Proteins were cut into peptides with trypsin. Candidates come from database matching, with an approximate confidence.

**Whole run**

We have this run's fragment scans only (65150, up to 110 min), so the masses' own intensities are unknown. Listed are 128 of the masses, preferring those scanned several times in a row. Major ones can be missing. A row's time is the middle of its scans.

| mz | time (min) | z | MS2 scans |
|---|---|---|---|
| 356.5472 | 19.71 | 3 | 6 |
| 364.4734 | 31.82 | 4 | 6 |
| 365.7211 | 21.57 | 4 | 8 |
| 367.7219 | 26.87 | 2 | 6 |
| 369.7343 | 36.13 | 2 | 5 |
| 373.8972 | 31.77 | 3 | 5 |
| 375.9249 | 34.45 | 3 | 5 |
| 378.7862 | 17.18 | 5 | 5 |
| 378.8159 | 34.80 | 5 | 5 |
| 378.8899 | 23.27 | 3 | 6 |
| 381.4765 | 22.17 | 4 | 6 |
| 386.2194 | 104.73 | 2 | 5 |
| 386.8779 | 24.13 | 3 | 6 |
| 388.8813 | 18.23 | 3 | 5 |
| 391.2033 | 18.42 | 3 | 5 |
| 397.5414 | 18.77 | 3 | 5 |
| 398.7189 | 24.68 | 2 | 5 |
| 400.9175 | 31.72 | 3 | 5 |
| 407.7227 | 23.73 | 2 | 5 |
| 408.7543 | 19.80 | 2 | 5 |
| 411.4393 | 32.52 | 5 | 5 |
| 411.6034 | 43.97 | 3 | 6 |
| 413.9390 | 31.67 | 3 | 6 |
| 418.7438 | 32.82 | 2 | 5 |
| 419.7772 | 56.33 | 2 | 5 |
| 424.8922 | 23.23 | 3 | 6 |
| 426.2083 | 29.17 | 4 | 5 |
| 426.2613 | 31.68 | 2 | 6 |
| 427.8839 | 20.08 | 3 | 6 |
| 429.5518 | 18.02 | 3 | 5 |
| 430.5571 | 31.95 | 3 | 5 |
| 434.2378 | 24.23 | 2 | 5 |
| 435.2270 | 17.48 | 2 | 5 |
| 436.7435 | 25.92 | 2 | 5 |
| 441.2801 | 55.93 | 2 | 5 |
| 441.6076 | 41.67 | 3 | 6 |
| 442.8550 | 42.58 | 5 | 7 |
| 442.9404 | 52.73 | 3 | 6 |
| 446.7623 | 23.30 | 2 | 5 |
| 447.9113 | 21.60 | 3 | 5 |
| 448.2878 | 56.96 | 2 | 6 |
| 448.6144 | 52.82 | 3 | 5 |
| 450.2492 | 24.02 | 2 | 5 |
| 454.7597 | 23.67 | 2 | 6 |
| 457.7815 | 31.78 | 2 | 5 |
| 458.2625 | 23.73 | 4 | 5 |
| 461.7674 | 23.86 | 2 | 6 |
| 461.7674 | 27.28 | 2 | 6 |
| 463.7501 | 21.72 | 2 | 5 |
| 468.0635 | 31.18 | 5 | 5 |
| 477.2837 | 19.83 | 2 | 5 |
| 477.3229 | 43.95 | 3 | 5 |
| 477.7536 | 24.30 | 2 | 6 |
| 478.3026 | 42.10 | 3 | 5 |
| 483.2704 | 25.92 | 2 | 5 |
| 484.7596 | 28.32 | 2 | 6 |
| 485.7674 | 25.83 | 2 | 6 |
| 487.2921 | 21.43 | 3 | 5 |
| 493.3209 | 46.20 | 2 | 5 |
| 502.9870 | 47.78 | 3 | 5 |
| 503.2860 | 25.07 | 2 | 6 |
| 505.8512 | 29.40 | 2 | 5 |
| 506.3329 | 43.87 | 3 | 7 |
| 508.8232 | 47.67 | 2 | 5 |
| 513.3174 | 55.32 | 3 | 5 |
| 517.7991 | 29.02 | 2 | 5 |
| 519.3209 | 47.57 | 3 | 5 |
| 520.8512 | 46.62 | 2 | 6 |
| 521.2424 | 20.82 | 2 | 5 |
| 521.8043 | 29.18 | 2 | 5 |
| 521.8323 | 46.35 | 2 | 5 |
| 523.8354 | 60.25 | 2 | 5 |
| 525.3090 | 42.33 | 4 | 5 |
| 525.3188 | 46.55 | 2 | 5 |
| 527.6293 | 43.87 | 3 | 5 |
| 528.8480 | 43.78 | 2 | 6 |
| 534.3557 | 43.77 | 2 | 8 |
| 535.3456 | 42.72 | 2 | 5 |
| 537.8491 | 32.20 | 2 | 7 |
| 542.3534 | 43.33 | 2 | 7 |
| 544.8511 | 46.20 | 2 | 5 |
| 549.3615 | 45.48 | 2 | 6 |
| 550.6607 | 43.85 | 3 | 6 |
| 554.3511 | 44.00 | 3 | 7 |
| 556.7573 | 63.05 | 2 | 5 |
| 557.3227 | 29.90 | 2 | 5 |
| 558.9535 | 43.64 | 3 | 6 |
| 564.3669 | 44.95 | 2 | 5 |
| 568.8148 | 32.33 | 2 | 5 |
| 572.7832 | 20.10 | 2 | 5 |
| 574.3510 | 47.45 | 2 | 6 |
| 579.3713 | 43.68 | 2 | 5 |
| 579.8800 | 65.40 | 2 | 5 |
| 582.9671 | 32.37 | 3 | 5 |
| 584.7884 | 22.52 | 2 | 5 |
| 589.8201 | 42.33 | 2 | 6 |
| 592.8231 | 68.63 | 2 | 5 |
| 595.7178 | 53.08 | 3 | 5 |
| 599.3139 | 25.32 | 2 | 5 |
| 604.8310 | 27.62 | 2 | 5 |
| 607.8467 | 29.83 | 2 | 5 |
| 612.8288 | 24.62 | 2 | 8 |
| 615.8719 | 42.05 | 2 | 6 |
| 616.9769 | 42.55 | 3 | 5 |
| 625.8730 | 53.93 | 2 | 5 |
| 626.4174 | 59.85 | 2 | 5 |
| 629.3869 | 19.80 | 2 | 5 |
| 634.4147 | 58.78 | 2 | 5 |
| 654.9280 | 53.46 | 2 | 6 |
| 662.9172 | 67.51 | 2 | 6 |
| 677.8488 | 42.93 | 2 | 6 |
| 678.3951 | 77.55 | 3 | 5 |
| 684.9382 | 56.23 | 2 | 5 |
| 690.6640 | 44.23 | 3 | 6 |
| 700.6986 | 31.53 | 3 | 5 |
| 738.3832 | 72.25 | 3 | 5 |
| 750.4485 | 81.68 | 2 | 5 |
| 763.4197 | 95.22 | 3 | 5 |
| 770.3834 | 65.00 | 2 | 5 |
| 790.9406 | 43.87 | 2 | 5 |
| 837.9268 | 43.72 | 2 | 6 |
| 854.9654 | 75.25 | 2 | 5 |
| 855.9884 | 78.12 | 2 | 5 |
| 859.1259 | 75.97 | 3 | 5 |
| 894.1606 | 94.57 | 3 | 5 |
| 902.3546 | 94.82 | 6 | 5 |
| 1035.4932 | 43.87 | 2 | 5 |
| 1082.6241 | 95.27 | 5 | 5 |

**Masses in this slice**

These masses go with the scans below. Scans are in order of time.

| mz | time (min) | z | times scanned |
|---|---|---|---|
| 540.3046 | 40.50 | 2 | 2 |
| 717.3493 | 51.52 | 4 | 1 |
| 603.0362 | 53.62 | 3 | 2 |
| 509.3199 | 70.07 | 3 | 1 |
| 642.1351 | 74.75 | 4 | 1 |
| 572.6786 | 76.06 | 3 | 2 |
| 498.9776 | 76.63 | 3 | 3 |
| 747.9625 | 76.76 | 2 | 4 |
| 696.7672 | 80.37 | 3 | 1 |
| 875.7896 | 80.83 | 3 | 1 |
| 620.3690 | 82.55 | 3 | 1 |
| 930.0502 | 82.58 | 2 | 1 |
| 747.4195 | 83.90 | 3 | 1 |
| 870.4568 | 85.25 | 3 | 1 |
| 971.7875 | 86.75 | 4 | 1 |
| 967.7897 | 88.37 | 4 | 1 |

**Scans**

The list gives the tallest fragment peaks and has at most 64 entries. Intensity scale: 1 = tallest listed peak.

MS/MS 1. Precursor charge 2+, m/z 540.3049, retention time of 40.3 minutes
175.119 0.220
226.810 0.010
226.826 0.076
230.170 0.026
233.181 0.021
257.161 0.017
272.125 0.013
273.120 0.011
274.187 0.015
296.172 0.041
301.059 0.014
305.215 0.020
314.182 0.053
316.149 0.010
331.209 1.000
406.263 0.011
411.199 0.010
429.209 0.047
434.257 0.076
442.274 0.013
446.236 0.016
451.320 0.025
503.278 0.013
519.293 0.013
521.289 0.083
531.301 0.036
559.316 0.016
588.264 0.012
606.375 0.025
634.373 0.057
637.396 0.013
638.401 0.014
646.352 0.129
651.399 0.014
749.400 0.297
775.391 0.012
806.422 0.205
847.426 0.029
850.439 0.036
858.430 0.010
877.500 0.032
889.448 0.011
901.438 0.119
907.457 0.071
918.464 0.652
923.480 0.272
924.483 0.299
Rank 1: [TMTpro]-ESLDGVR (very strong)
What each peak is:
y1	175.119
y2	274.187
y3	331.209
y4	446.236
y5	559.316
y6	646.352
b1	434.257
b2	521.289
b3	634.373
b4	749.400
b5	806.422
y2-NH3	257.161
y3-NH3	314.182
y4-NH3	429.209
b2-H2O	503.278
a1	406.263
a3	606.375
precursor-H2O^2+	531.301
internal DGV	272.125
internal SLD	316.149
intact tag	305.215

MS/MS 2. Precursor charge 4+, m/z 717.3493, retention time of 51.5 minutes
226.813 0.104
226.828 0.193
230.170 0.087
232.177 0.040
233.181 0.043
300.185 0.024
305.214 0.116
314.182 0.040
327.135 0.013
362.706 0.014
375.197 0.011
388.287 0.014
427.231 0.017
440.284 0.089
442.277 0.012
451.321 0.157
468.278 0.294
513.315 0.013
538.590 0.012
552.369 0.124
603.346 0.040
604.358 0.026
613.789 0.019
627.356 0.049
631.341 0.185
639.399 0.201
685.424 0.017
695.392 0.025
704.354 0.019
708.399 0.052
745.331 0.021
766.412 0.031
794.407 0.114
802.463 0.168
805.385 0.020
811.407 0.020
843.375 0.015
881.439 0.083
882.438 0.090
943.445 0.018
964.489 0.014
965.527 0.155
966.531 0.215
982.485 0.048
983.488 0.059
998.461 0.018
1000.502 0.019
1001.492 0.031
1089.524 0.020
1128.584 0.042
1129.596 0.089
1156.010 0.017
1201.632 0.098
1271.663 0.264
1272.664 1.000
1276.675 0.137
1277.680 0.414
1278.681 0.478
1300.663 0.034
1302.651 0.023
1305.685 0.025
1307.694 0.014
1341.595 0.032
Rank 1: [TMTpro]-HANPEQLSMNVDHEQQSLEEAR (strong)
What each peak is:
y3	375.197
y6	704.354
y9	1089.524
y10^2+	613.789
y11	1341.595
y14^2+	843.375
y16^2+	943.445
b1	442.277
b2	513.315
b3	627.356
b3^2+	314.182
b4^2+	362.706
b5^2+	427.231
y17-H2O^2+	998.461
b6-NH3	964.489
intact tag	305.214

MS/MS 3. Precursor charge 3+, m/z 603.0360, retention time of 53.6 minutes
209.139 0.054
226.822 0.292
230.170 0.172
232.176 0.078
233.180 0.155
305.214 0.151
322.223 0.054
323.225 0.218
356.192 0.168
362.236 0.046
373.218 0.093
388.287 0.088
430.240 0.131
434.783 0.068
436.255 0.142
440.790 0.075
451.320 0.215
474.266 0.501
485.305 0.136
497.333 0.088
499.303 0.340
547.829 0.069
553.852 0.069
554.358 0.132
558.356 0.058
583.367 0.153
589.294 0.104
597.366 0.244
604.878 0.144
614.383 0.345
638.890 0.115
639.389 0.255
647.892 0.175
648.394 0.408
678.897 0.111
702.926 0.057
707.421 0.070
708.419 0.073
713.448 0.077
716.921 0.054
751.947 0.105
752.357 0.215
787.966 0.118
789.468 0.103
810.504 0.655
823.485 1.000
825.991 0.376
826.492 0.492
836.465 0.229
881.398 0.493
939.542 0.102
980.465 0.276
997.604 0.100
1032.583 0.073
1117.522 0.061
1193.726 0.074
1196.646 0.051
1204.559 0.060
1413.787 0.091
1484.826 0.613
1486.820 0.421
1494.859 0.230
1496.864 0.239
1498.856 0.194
Rank 1: [TMTpro]-MK[TMTpro]EPVYK[TMTpro] (very strong)
What each peak is:
y1	451.320
y2	614.383
y3	713.448
y4	810.504
y5	939.542
b1	436.255
b2^2+	434.783
b3	997.604
b3^2+	499.303
b4^2+	547.829
b5	1193.726
b5^2+	597.366
b6^2+	678.897
intact tag	305.214

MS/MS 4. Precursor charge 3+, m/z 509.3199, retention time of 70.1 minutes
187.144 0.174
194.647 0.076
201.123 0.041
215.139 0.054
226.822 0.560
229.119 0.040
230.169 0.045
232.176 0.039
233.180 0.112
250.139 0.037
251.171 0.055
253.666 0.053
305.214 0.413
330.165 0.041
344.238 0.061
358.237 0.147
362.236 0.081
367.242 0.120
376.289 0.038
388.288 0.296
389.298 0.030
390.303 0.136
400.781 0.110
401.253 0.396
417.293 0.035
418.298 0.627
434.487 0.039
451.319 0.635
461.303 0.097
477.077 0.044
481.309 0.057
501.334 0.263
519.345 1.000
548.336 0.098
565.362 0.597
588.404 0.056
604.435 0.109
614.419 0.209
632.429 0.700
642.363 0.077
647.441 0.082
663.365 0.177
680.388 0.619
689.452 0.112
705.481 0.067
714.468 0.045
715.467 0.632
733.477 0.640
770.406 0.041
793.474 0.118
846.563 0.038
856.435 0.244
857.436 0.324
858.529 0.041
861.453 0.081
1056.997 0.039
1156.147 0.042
Rank 1: [TMTpro]-ITLTIDNK[TMTpro] (very strong)
What each peak is:
y1	451.319
y2	565.362
y3	680.388
y4	793.474
b1	418.298
b2	519.345
b3	632.429
b4	733.477
b5	846.563
y2-NH3	548.336
y3-NH3	663.365
b2-H2O	501.334
b3-H2O	614.419
b4-H2O	715.467
a1	390.303
a3	604.435
a4	705.481
internal TL-CO	187.144
internal ID-CO	201.123
internal TL	215.139
internal ID	229.119
internal TID	330.165
intact tag	305.214

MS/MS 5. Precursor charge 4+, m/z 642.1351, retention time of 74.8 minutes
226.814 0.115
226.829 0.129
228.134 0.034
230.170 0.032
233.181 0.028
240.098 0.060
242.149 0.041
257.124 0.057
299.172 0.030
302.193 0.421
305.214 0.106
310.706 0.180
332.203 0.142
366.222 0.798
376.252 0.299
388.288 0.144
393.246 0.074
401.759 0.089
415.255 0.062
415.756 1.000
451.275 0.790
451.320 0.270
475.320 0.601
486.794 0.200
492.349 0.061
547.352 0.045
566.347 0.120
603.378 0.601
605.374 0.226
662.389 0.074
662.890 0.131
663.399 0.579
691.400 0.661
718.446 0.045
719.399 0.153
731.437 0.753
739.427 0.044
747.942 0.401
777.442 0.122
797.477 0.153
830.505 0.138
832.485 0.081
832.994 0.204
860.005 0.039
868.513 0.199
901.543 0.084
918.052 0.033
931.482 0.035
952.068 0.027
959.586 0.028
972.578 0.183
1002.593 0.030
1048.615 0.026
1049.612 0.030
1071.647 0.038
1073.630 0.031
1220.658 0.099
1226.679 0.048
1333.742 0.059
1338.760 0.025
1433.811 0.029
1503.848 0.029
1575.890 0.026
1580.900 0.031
Rank 1: [TMTpro]-AVQQVAAVLGDK[TMTpro]NPDK[TMTpro] (very strong)
What each peak is:
y1	451.320
y2	566.347
y3	663.399
y3^2+	332.203
y4	777.442
y5^2+	605.374
y6^2+	662.890
y7^2+	691.400
y8^2+	747.942
y9^2+	797.477
y10^2+	832.994
y11^2+	868.513
y12^2+	918.052
b1	376.252
b2	475.320
b3	603.378
b4	731.437
b5	830.505
b6	901.543
b7	972.578
b8	1071.647
b13^2+	952.068
y8-NH3^2+	739.427
y11-NH3^2+	860.005
b11-H2O	1338.760
internal VQ	228.134
internal VAA	242.149
internal QQ	257.124
internal QVA	299.172
internal K[TMTpro]N	547.352
internal LGDK[TMTpro]	718.446
internal GDK[TMTpro]N	719.399
intact tag	305.214

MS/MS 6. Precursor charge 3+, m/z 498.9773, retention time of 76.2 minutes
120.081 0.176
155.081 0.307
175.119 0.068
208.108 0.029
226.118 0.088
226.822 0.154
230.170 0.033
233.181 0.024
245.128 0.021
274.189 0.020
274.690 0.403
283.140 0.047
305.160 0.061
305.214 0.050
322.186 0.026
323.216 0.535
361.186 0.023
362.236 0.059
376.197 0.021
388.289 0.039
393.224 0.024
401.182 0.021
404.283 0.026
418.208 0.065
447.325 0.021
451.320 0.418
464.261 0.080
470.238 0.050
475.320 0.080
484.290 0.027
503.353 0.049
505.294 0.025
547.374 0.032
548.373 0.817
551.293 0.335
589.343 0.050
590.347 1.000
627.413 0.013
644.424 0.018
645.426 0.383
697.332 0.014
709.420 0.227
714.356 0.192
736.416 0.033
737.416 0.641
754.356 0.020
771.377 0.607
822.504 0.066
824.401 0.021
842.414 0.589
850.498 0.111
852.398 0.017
Rank 1: [TMTpro]-GLDFIPPK[TMTpro] (very strong)
What each peak is:
y1	451.320
y2	548.373
y2^2+	274.690
y3	645.426
y3^2+	323.216
b1	362.236
b2	475.320
b3	590.347
b4	737.416
b5	850.498
y3-H2O	627.413
a2	447.325
a4	709.420
a5	822.504
Imm-F	120.081
intact tag	305.214

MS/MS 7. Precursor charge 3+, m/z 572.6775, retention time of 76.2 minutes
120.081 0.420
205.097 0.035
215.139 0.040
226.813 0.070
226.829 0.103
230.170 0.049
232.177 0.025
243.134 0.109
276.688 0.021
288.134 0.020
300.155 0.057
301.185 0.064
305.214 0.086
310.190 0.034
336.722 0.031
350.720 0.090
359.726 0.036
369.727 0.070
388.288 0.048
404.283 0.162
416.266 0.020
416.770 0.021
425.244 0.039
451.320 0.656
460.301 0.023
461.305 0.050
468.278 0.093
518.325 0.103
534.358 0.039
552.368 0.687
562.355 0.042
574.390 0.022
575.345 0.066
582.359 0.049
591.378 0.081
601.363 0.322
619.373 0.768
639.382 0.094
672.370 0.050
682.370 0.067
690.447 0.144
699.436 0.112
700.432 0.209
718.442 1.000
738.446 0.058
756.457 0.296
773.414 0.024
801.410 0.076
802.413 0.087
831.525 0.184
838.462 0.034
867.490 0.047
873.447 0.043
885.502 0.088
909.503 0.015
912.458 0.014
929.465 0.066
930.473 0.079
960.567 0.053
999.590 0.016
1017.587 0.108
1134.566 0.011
Rank 1: [TMTpro]-VGGTVLEGFTK[TMTpro] (very strong)
What each peak is:
y1	451.320
y2	552.368
y2^2+	276.688
y3	699.436
y4	756.457
y5	885.502
b1	404.283
b2	461.305
b3	518.325
b4	619.373
b5	718.442
b6	831.525
b7	960.567
b8	1017.587
y2-H2O	534.358
y4-H2O	738.446
y4-H2O^2+	369.727
y5-H2O	867.490
b4-H2O	601.363
b5-H2O	700.432
a4	591.378
a5	690.447
internal GF	205.097
internal LE-CO	215.139
internal LE	243.134
internal LEG	300.155
Imm-F	120.081
intact tag	305.214

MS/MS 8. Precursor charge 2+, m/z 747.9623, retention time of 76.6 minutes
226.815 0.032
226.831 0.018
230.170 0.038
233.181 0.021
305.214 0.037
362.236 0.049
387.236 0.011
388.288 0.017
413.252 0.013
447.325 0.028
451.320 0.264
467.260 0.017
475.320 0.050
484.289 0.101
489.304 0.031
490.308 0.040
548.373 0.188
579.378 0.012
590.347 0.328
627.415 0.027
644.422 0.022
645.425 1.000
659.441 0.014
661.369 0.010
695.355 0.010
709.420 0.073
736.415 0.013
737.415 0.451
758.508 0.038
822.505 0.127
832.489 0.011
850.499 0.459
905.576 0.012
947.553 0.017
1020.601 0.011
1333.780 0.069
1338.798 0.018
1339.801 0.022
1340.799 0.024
Same neutral mass as scan 6, at another charge and at about the same time. Shared peaks include that scan's b1, b2, b3, b4, b5, y1, y2 and y3.
Rank 1: [TMTpro]-GLDFIPPK[TMTpro] (very strong)
What each peak is:
y1	451.320
y2	548.373
y3	645.425
y4	758.508
y5	905.576
y6	1020.601
b1	362.236
b2	475.320
b3	590.347
b4	737.415
b5	850.499
b6	947.553
y3-H2O	627.415
b5-H2O	832.489
a2	447.325
a4	709.420
a5	822.505
intact tag	305.214

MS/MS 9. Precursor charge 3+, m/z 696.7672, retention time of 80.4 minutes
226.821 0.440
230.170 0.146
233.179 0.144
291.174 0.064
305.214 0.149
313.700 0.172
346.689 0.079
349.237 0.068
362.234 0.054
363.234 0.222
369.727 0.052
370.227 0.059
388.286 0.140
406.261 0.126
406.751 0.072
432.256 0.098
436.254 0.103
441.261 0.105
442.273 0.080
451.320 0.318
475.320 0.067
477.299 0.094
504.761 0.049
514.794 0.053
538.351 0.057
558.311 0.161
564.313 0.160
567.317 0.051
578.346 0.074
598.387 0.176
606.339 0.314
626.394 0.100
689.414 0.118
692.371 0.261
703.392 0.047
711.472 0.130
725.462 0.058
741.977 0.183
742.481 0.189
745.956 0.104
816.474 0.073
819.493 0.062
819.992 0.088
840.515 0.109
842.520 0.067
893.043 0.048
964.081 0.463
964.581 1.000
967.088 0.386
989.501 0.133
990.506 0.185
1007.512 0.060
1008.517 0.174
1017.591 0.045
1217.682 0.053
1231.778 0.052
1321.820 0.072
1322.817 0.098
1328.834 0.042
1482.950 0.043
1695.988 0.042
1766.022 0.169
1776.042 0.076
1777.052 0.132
Rank 1: [TMTpro]-TAEPLK[TMTpro]ELFK[TMTpro] (very strong)
What each peak is:
y1	451.320
y2	598.387
y3	711.472
y4	840.515
y7	1482.950
y7^2+	741.977
b1	406.261
b2	477.299
b3	606.339
b4	703.392
b5	816.474
b7^2+	689.414
b8^2+	745.956
b9^2+	819.493
a3	578.346
intact tag	305.214
y7^2+ M+1	742.481
b9^2+ M+1	819.992

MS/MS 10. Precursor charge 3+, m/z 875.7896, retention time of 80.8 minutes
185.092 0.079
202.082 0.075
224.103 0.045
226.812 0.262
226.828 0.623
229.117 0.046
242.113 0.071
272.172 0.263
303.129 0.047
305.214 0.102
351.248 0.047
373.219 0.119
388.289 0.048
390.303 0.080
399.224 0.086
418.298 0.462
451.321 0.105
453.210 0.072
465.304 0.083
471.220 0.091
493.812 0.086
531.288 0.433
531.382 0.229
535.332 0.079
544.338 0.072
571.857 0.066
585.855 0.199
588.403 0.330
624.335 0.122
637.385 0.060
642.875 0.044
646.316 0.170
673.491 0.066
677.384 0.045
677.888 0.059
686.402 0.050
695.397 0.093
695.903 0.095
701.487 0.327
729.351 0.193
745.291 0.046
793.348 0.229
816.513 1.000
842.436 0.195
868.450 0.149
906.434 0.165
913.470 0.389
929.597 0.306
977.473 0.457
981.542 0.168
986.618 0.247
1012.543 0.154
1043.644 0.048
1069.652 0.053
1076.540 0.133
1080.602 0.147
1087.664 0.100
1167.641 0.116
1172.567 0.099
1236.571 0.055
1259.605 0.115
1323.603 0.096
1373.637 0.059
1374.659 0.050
Rank 1: [TMTpro]-IIGIDLGTTNSC[Carbamidomethyl]VAIM[Oxidation]DGTTPR (very strong)
What each peak is:
y2	272.172
y3	373.219
y5	531.288
y6	646.316
y7	793.348
y8	906.434
y9	977.473
y10	1076.540
y11	1236.571
y12	1323.603
b1	418.298
b2	531.382
b3	588.403
b4	701.487
b5	816.513
b6	929.597
b7	986.618
b8	1087.664
y7-CH4SO	729.351
y8-CH4SO	842.436
y9-CH4SO	913.470
y10-CH4SO	1012.543
y11-CH4SO	1172.567
y12-CH4SO	1259.605
y13-CH4SO	1373.637
b8-H2O	1069.652
a1	390.303
a4	673.491
internal NS	202.082
internal ID	229.117
internal TNS	303.129
internal IGID	399.224
intact tag	305.214

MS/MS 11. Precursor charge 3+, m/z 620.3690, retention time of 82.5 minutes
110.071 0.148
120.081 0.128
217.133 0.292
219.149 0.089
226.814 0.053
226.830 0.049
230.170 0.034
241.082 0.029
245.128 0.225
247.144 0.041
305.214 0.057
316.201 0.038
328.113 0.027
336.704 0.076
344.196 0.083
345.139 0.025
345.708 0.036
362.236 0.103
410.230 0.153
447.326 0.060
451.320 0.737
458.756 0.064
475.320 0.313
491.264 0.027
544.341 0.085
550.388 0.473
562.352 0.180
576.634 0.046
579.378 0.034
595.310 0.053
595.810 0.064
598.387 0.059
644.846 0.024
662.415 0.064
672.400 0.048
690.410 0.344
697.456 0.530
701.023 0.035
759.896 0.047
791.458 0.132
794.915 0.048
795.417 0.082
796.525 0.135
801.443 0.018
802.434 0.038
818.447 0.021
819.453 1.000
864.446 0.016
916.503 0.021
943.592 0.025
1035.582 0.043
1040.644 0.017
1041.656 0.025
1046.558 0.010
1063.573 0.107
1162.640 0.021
Rank 1: [TMTpro]-GISQEPFVFVK[TMTpro] (very strong)
What each peak is:
y1	451.320
y2	550.388
y3	697.456
y4	796.525
y5	943.592
y6	1040.644
b1	362.236
b2	475.320
b3	562.352
b4	690.410
b5	819.453
b6	916.503
b7	1063.573
b8	1162.640
b3-H2O	544.341
b4-H2O	672.400
b5-H2O	801.443
b5-NH3	802.434
a2	447.326
a4	662.415
a5	791.458
a7	1035.582
internal PF-CO	217.133
internal FV-CO	219.149
internal PF	245.128
internal FV	247.144
internal PFV	344.196
internal SQE	345.139
internal PFVF	491.264
Imm-F	120.081
intact tag	305.214

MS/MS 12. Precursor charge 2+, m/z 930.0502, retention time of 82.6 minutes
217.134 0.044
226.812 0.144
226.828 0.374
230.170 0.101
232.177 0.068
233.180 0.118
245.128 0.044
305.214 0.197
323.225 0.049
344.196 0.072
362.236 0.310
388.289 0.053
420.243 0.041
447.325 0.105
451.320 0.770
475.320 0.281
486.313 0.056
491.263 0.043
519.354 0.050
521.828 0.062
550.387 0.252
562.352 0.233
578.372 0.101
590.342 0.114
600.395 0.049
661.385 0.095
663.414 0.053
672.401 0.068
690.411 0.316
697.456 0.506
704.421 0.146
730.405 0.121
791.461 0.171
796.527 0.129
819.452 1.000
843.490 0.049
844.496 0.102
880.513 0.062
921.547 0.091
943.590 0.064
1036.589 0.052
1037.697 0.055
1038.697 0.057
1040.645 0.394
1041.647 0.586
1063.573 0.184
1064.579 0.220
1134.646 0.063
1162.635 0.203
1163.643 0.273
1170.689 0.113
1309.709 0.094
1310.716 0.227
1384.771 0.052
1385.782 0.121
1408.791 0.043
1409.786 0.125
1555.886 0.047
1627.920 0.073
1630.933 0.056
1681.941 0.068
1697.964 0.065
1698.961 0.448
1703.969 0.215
The same neutral mass as scan 11, in a different charge state and at about the same time. The peaks in common include scan 11's b7, b8, y1, y2, y3, y4, y5 and y6.
Rank 1: [TMTpro]-GISQEPFVFVK[TMTpro] (very strong)
What each peak is:
y1	451.320
y2	550.387
y3	697.456
y4	796.527
y5	943.590
y6	1040.645
y9	1384.771
b1	362.236
b2	475.320
b3	562.352
b4	690.411
b5	819.452
b7	1063.573
b8	1162.635
b9	1309.709
b10	1408.791
b4-H2O	672.401
a2	447.325
a5	791.461
a8	1134.646
internal PF-CO	217.134
internal PF	245.128
internal PFV	344.196
internal PFVF	491.263
intact tag	305.214
b7 M+1	1064.579
b8 M+1	1163.643

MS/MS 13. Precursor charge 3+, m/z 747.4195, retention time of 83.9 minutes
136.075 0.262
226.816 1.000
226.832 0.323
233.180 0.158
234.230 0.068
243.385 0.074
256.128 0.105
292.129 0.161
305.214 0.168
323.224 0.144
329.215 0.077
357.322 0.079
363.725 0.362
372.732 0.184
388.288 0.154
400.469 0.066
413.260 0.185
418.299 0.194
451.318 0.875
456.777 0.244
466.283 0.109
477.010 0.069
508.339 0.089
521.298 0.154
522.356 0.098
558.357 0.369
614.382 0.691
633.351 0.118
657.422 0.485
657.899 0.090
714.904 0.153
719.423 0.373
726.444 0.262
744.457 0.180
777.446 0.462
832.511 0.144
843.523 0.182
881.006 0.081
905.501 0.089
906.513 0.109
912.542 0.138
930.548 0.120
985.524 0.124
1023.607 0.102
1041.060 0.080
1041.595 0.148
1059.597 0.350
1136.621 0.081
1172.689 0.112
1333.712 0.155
Rank 1: [TMTpro]-PGVVSVSEIYQYYK[TMTpro] (very strong)
What each peak is:
y1	451.318
y2	614.382
y3	777.446
y4	905.501
b3	558.357
b4	657.422
b5	744.457
b6	843.523
b7	930.548
b8	1059.597
b9	1172.689
b5-H2O	726.444
b7-H2O	912.542
b8-H2O	1041.595
internal YQ	292.129
Imm-Y	136.075
intact tag	305.214

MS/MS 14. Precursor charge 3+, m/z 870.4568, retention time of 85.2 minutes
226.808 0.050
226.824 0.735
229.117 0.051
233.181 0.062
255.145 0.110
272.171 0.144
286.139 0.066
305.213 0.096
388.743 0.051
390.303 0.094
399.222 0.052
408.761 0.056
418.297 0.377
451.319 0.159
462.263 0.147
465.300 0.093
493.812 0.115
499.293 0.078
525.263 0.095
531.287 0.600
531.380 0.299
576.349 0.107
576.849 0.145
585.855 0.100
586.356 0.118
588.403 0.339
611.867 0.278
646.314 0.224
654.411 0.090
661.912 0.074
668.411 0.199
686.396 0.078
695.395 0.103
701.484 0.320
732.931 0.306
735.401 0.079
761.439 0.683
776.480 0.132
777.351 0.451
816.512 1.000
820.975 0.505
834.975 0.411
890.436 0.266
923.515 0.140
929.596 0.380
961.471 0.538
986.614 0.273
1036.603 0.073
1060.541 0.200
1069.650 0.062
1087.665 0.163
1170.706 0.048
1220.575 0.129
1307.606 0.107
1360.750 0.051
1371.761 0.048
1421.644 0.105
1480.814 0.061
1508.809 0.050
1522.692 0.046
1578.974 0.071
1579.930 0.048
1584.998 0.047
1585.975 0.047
Against scan 10, this peptide measures about 16.00 Da lighter. Shared peaks include scan 10's b4, b5, b6, b7, b8, y2, y5 and y6. Shifted by that mass: scan 10's y7 to 777.351, y8 to 890.436, y9 to 961.471, y10 to 1060.541, y11 to 1220.575.
Rank 1: [TMTpro]-IIGIDLGTTNSC[Carbamidomethyl]VAIMDGTTPR (very strong)
What each peak is:
y2	272.171
y5	531.287
y6	646.314
y7	777.351
y8	890.436
y9	961.471
y10	1060.541
y11	1220.575
y12	1307.606
y13	1421.644
y14	1522.692
b1	418.297
b2	531.380
b3	588.403
b4	701.484
b5	816.512
b6	929.596
b7	986.614
b8	1087.665
y2-NH3	255.145
b8-H2O	1069.650
b9-H2O	1170.706
a1	390.303
internal ID	229.117
internal GID	286.139
internal IGID	399.222
intact tag	305.213

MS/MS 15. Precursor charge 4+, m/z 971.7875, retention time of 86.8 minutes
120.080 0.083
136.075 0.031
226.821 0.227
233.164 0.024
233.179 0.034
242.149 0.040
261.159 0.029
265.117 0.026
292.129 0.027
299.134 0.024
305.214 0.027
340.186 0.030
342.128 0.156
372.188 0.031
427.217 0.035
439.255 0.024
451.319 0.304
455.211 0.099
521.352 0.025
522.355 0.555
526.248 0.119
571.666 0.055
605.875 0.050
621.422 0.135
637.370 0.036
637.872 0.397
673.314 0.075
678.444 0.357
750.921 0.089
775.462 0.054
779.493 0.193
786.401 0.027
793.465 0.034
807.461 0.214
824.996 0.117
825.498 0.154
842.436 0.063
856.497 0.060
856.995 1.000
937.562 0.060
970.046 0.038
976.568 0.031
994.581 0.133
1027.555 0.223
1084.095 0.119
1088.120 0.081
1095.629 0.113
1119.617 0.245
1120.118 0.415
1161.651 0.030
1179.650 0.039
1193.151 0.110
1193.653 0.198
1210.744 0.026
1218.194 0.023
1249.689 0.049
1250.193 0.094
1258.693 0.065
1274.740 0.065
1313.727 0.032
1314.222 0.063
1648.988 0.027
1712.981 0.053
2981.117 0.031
Rank 1: [TMTpro]-M[Oxidation]QYVK[TMTpro]PELVPEDLAFLQYTGGTTGVAK[TMTpro] (very strong)
What each peak is:
y1	451.319
y2	522.355
y3	621.422
y4	678.444
y5	779.493
y7	937.562
y8	994.581
y9	1095.629
y10	1258.693
b4	842.436
b5	1274.740
b5^2+	637.872
b7^2+	750.921
b8^2+	807.461
b9	1712.981
b9^2+	856.995
b11^2+	970.046
b12^2+	1027.555
b13^2+	1084.095
b14^2+	1119.617
b15^2+	1193.151
b16^2+	1249.689
b17^2+	1313.727
y8-H2O	976.568
b5-CH4SO	1210.744
b9-CH4SO	1648.988
internal FL-CO	233.164
internal LQ	242.149
internal FL	261.159
internal YT	265.117
internal QY	292.129
internal PEL	340.186
internal PED	342.128
internal PELV	439.255
internal PEDL	455.211
internal PEDLA	526.248
internal PEDLAF	673.314
Imm-F	120.080
Imm-Y	136.075
intact tag	305.214
b14^2+ M+1	1120.118
b15^2+ M+1	1193.653
b16^2+ M+1	1250.193
b17^2+ M+1	1314.222

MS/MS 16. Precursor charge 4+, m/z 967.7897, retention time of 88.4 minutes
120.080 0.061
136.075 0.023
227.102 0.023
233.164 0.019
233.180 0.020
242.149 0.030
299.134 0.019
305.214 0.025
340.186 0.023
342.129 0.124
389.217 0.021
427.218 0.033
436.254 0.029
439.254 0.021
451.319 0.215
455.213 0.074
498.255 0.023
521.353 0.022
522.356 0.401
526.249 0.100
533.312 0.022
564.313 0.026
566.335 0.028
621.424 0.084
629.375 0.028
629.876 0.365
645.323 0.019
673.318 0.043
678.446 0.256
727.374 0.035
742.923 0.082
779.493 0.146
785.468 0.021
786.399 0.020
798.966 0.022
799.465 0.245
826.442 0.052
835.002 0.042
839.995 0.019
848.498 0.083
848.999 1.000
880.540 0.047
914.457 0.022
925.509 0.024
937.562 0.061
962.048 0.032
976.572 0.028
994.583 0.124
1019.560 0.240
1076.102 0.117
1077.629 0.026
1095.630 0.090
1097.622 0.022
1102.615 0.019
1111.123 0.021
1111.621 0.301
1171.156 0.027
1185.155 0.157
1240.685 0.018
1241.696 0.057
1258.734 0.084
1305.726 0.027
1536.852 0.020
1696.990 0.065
Compared with scan 15, the neutral mass is about 15.99 Da lighter. The peaks in common include that scan's y1, y2, y3, y4, y5, y7, y8 and y9. Shifted by that mass, divided by the ion's charge: scan 15's b4 to 826.442, b5 to 1258.734, b5^2+ to 629.876, b7^2+ to 742.923, b8^2+ to 799.465.
Rank 1: [TMTpro]-MQYVK[TMTpro]PELVPEDLAFLQYTGGTTGVAK[TMTpro] (very strong)
What each peak is:
y1	451.319
y2	522.356
y3	621.424
y4	678.446
y5	779.493
y6	880.540
y7	937.562
y8	994.583
y9	1095.630
b1	436.254
b2	564.313
b3	727.374
b4	826.442
b5	1258.734
b5^2+	629.876
b7^2+	742.923
b8^2+	799.465
b9	1696.990
b9^2+	848.999
b11^2+	962.048
b12^2+	1019.560
b13^2+	1076.102
b14^2+	1111.621
b15^2+	1185.155
b16^2+	1241.696
b17^2+	1305.726
y8-H2O	976.572
y9-H2O	1077.629
y10-H2O	1240.685
b9-H2O^2+	839.995
b14-H2O^2+	1102.615
internal PE	227.102
internal LQ	242.149
internal PEL	340.186
internal PED	342.129
internal FLQ	389.217
internal PELV	439.254
internal PEDL	455.213
internal PEDLA	526.249
internal PEDLAF	673.318
Imm-F	120.080
Imm-Y	136.075
intact tag	305.214

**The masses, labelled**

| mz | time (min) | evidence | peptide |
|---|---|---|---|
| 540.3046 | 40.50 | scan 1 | [TMTpro]-ESLDGVR |
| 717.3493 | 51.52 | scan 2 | [TMTpro]-HANPEQLSMNVDHEQQSLEEAR |
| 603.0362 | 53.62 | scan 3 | [TMTpro]-MK[TMTpro]EPVYK[TMTpro] |
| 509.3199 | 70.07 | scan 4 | [TMTpro]-ITLTIDNK[TMTpro] |
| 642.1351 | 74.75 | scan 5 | [TMTpro]-AVQQVAAVLGDK[TMTpro]NPDK[TMTpro] |
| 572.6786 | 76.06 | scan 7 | [TMTpro]-VGGTVLEGFTK[TMTpro] |
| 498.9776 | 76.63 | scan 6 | [TMTpro]-GLDFIPPK[TMTpro] |
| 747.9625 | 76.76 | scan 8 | [TMTpro]-GLDFIPPK[TMTpro] |
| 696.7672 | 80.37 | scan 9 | [TMTpro]-TAEPLK[TMTpro]ELFK[TMTpro] |
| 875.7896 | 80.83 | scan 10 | [TMTpro]-IIGIDLGTTNSC[Carbamidomethyl]VAIM[Oxidation]DGTTPR |
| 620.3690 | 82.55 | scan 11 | [TMTpro]-GISQEPFVFVK[TMTpro] |
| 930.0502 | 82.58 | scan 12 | [TMTpro]-GISQEPFVFVK[TMTpro] |
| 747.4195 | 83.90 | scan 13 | [TMTpro]-PGVVSVSEIYQYYK[TMTpro] |
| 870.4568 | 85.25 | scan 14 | [TMTpro]-IIGIDLGTTNSC[Carbamidomethyl]VAIMDGTTPR |
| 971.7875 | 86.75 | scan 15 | [TMTpro]-M[Oxidation]QYVK[TMTpro]PELVPEDLAFLQYTGGTTGVAK[TMTpro] |
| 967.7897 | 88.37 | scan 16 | [TMTpro]-MQYVK[TMTpro]PELVPEDLAFLQYTGGTTGVAK[TMTpro] |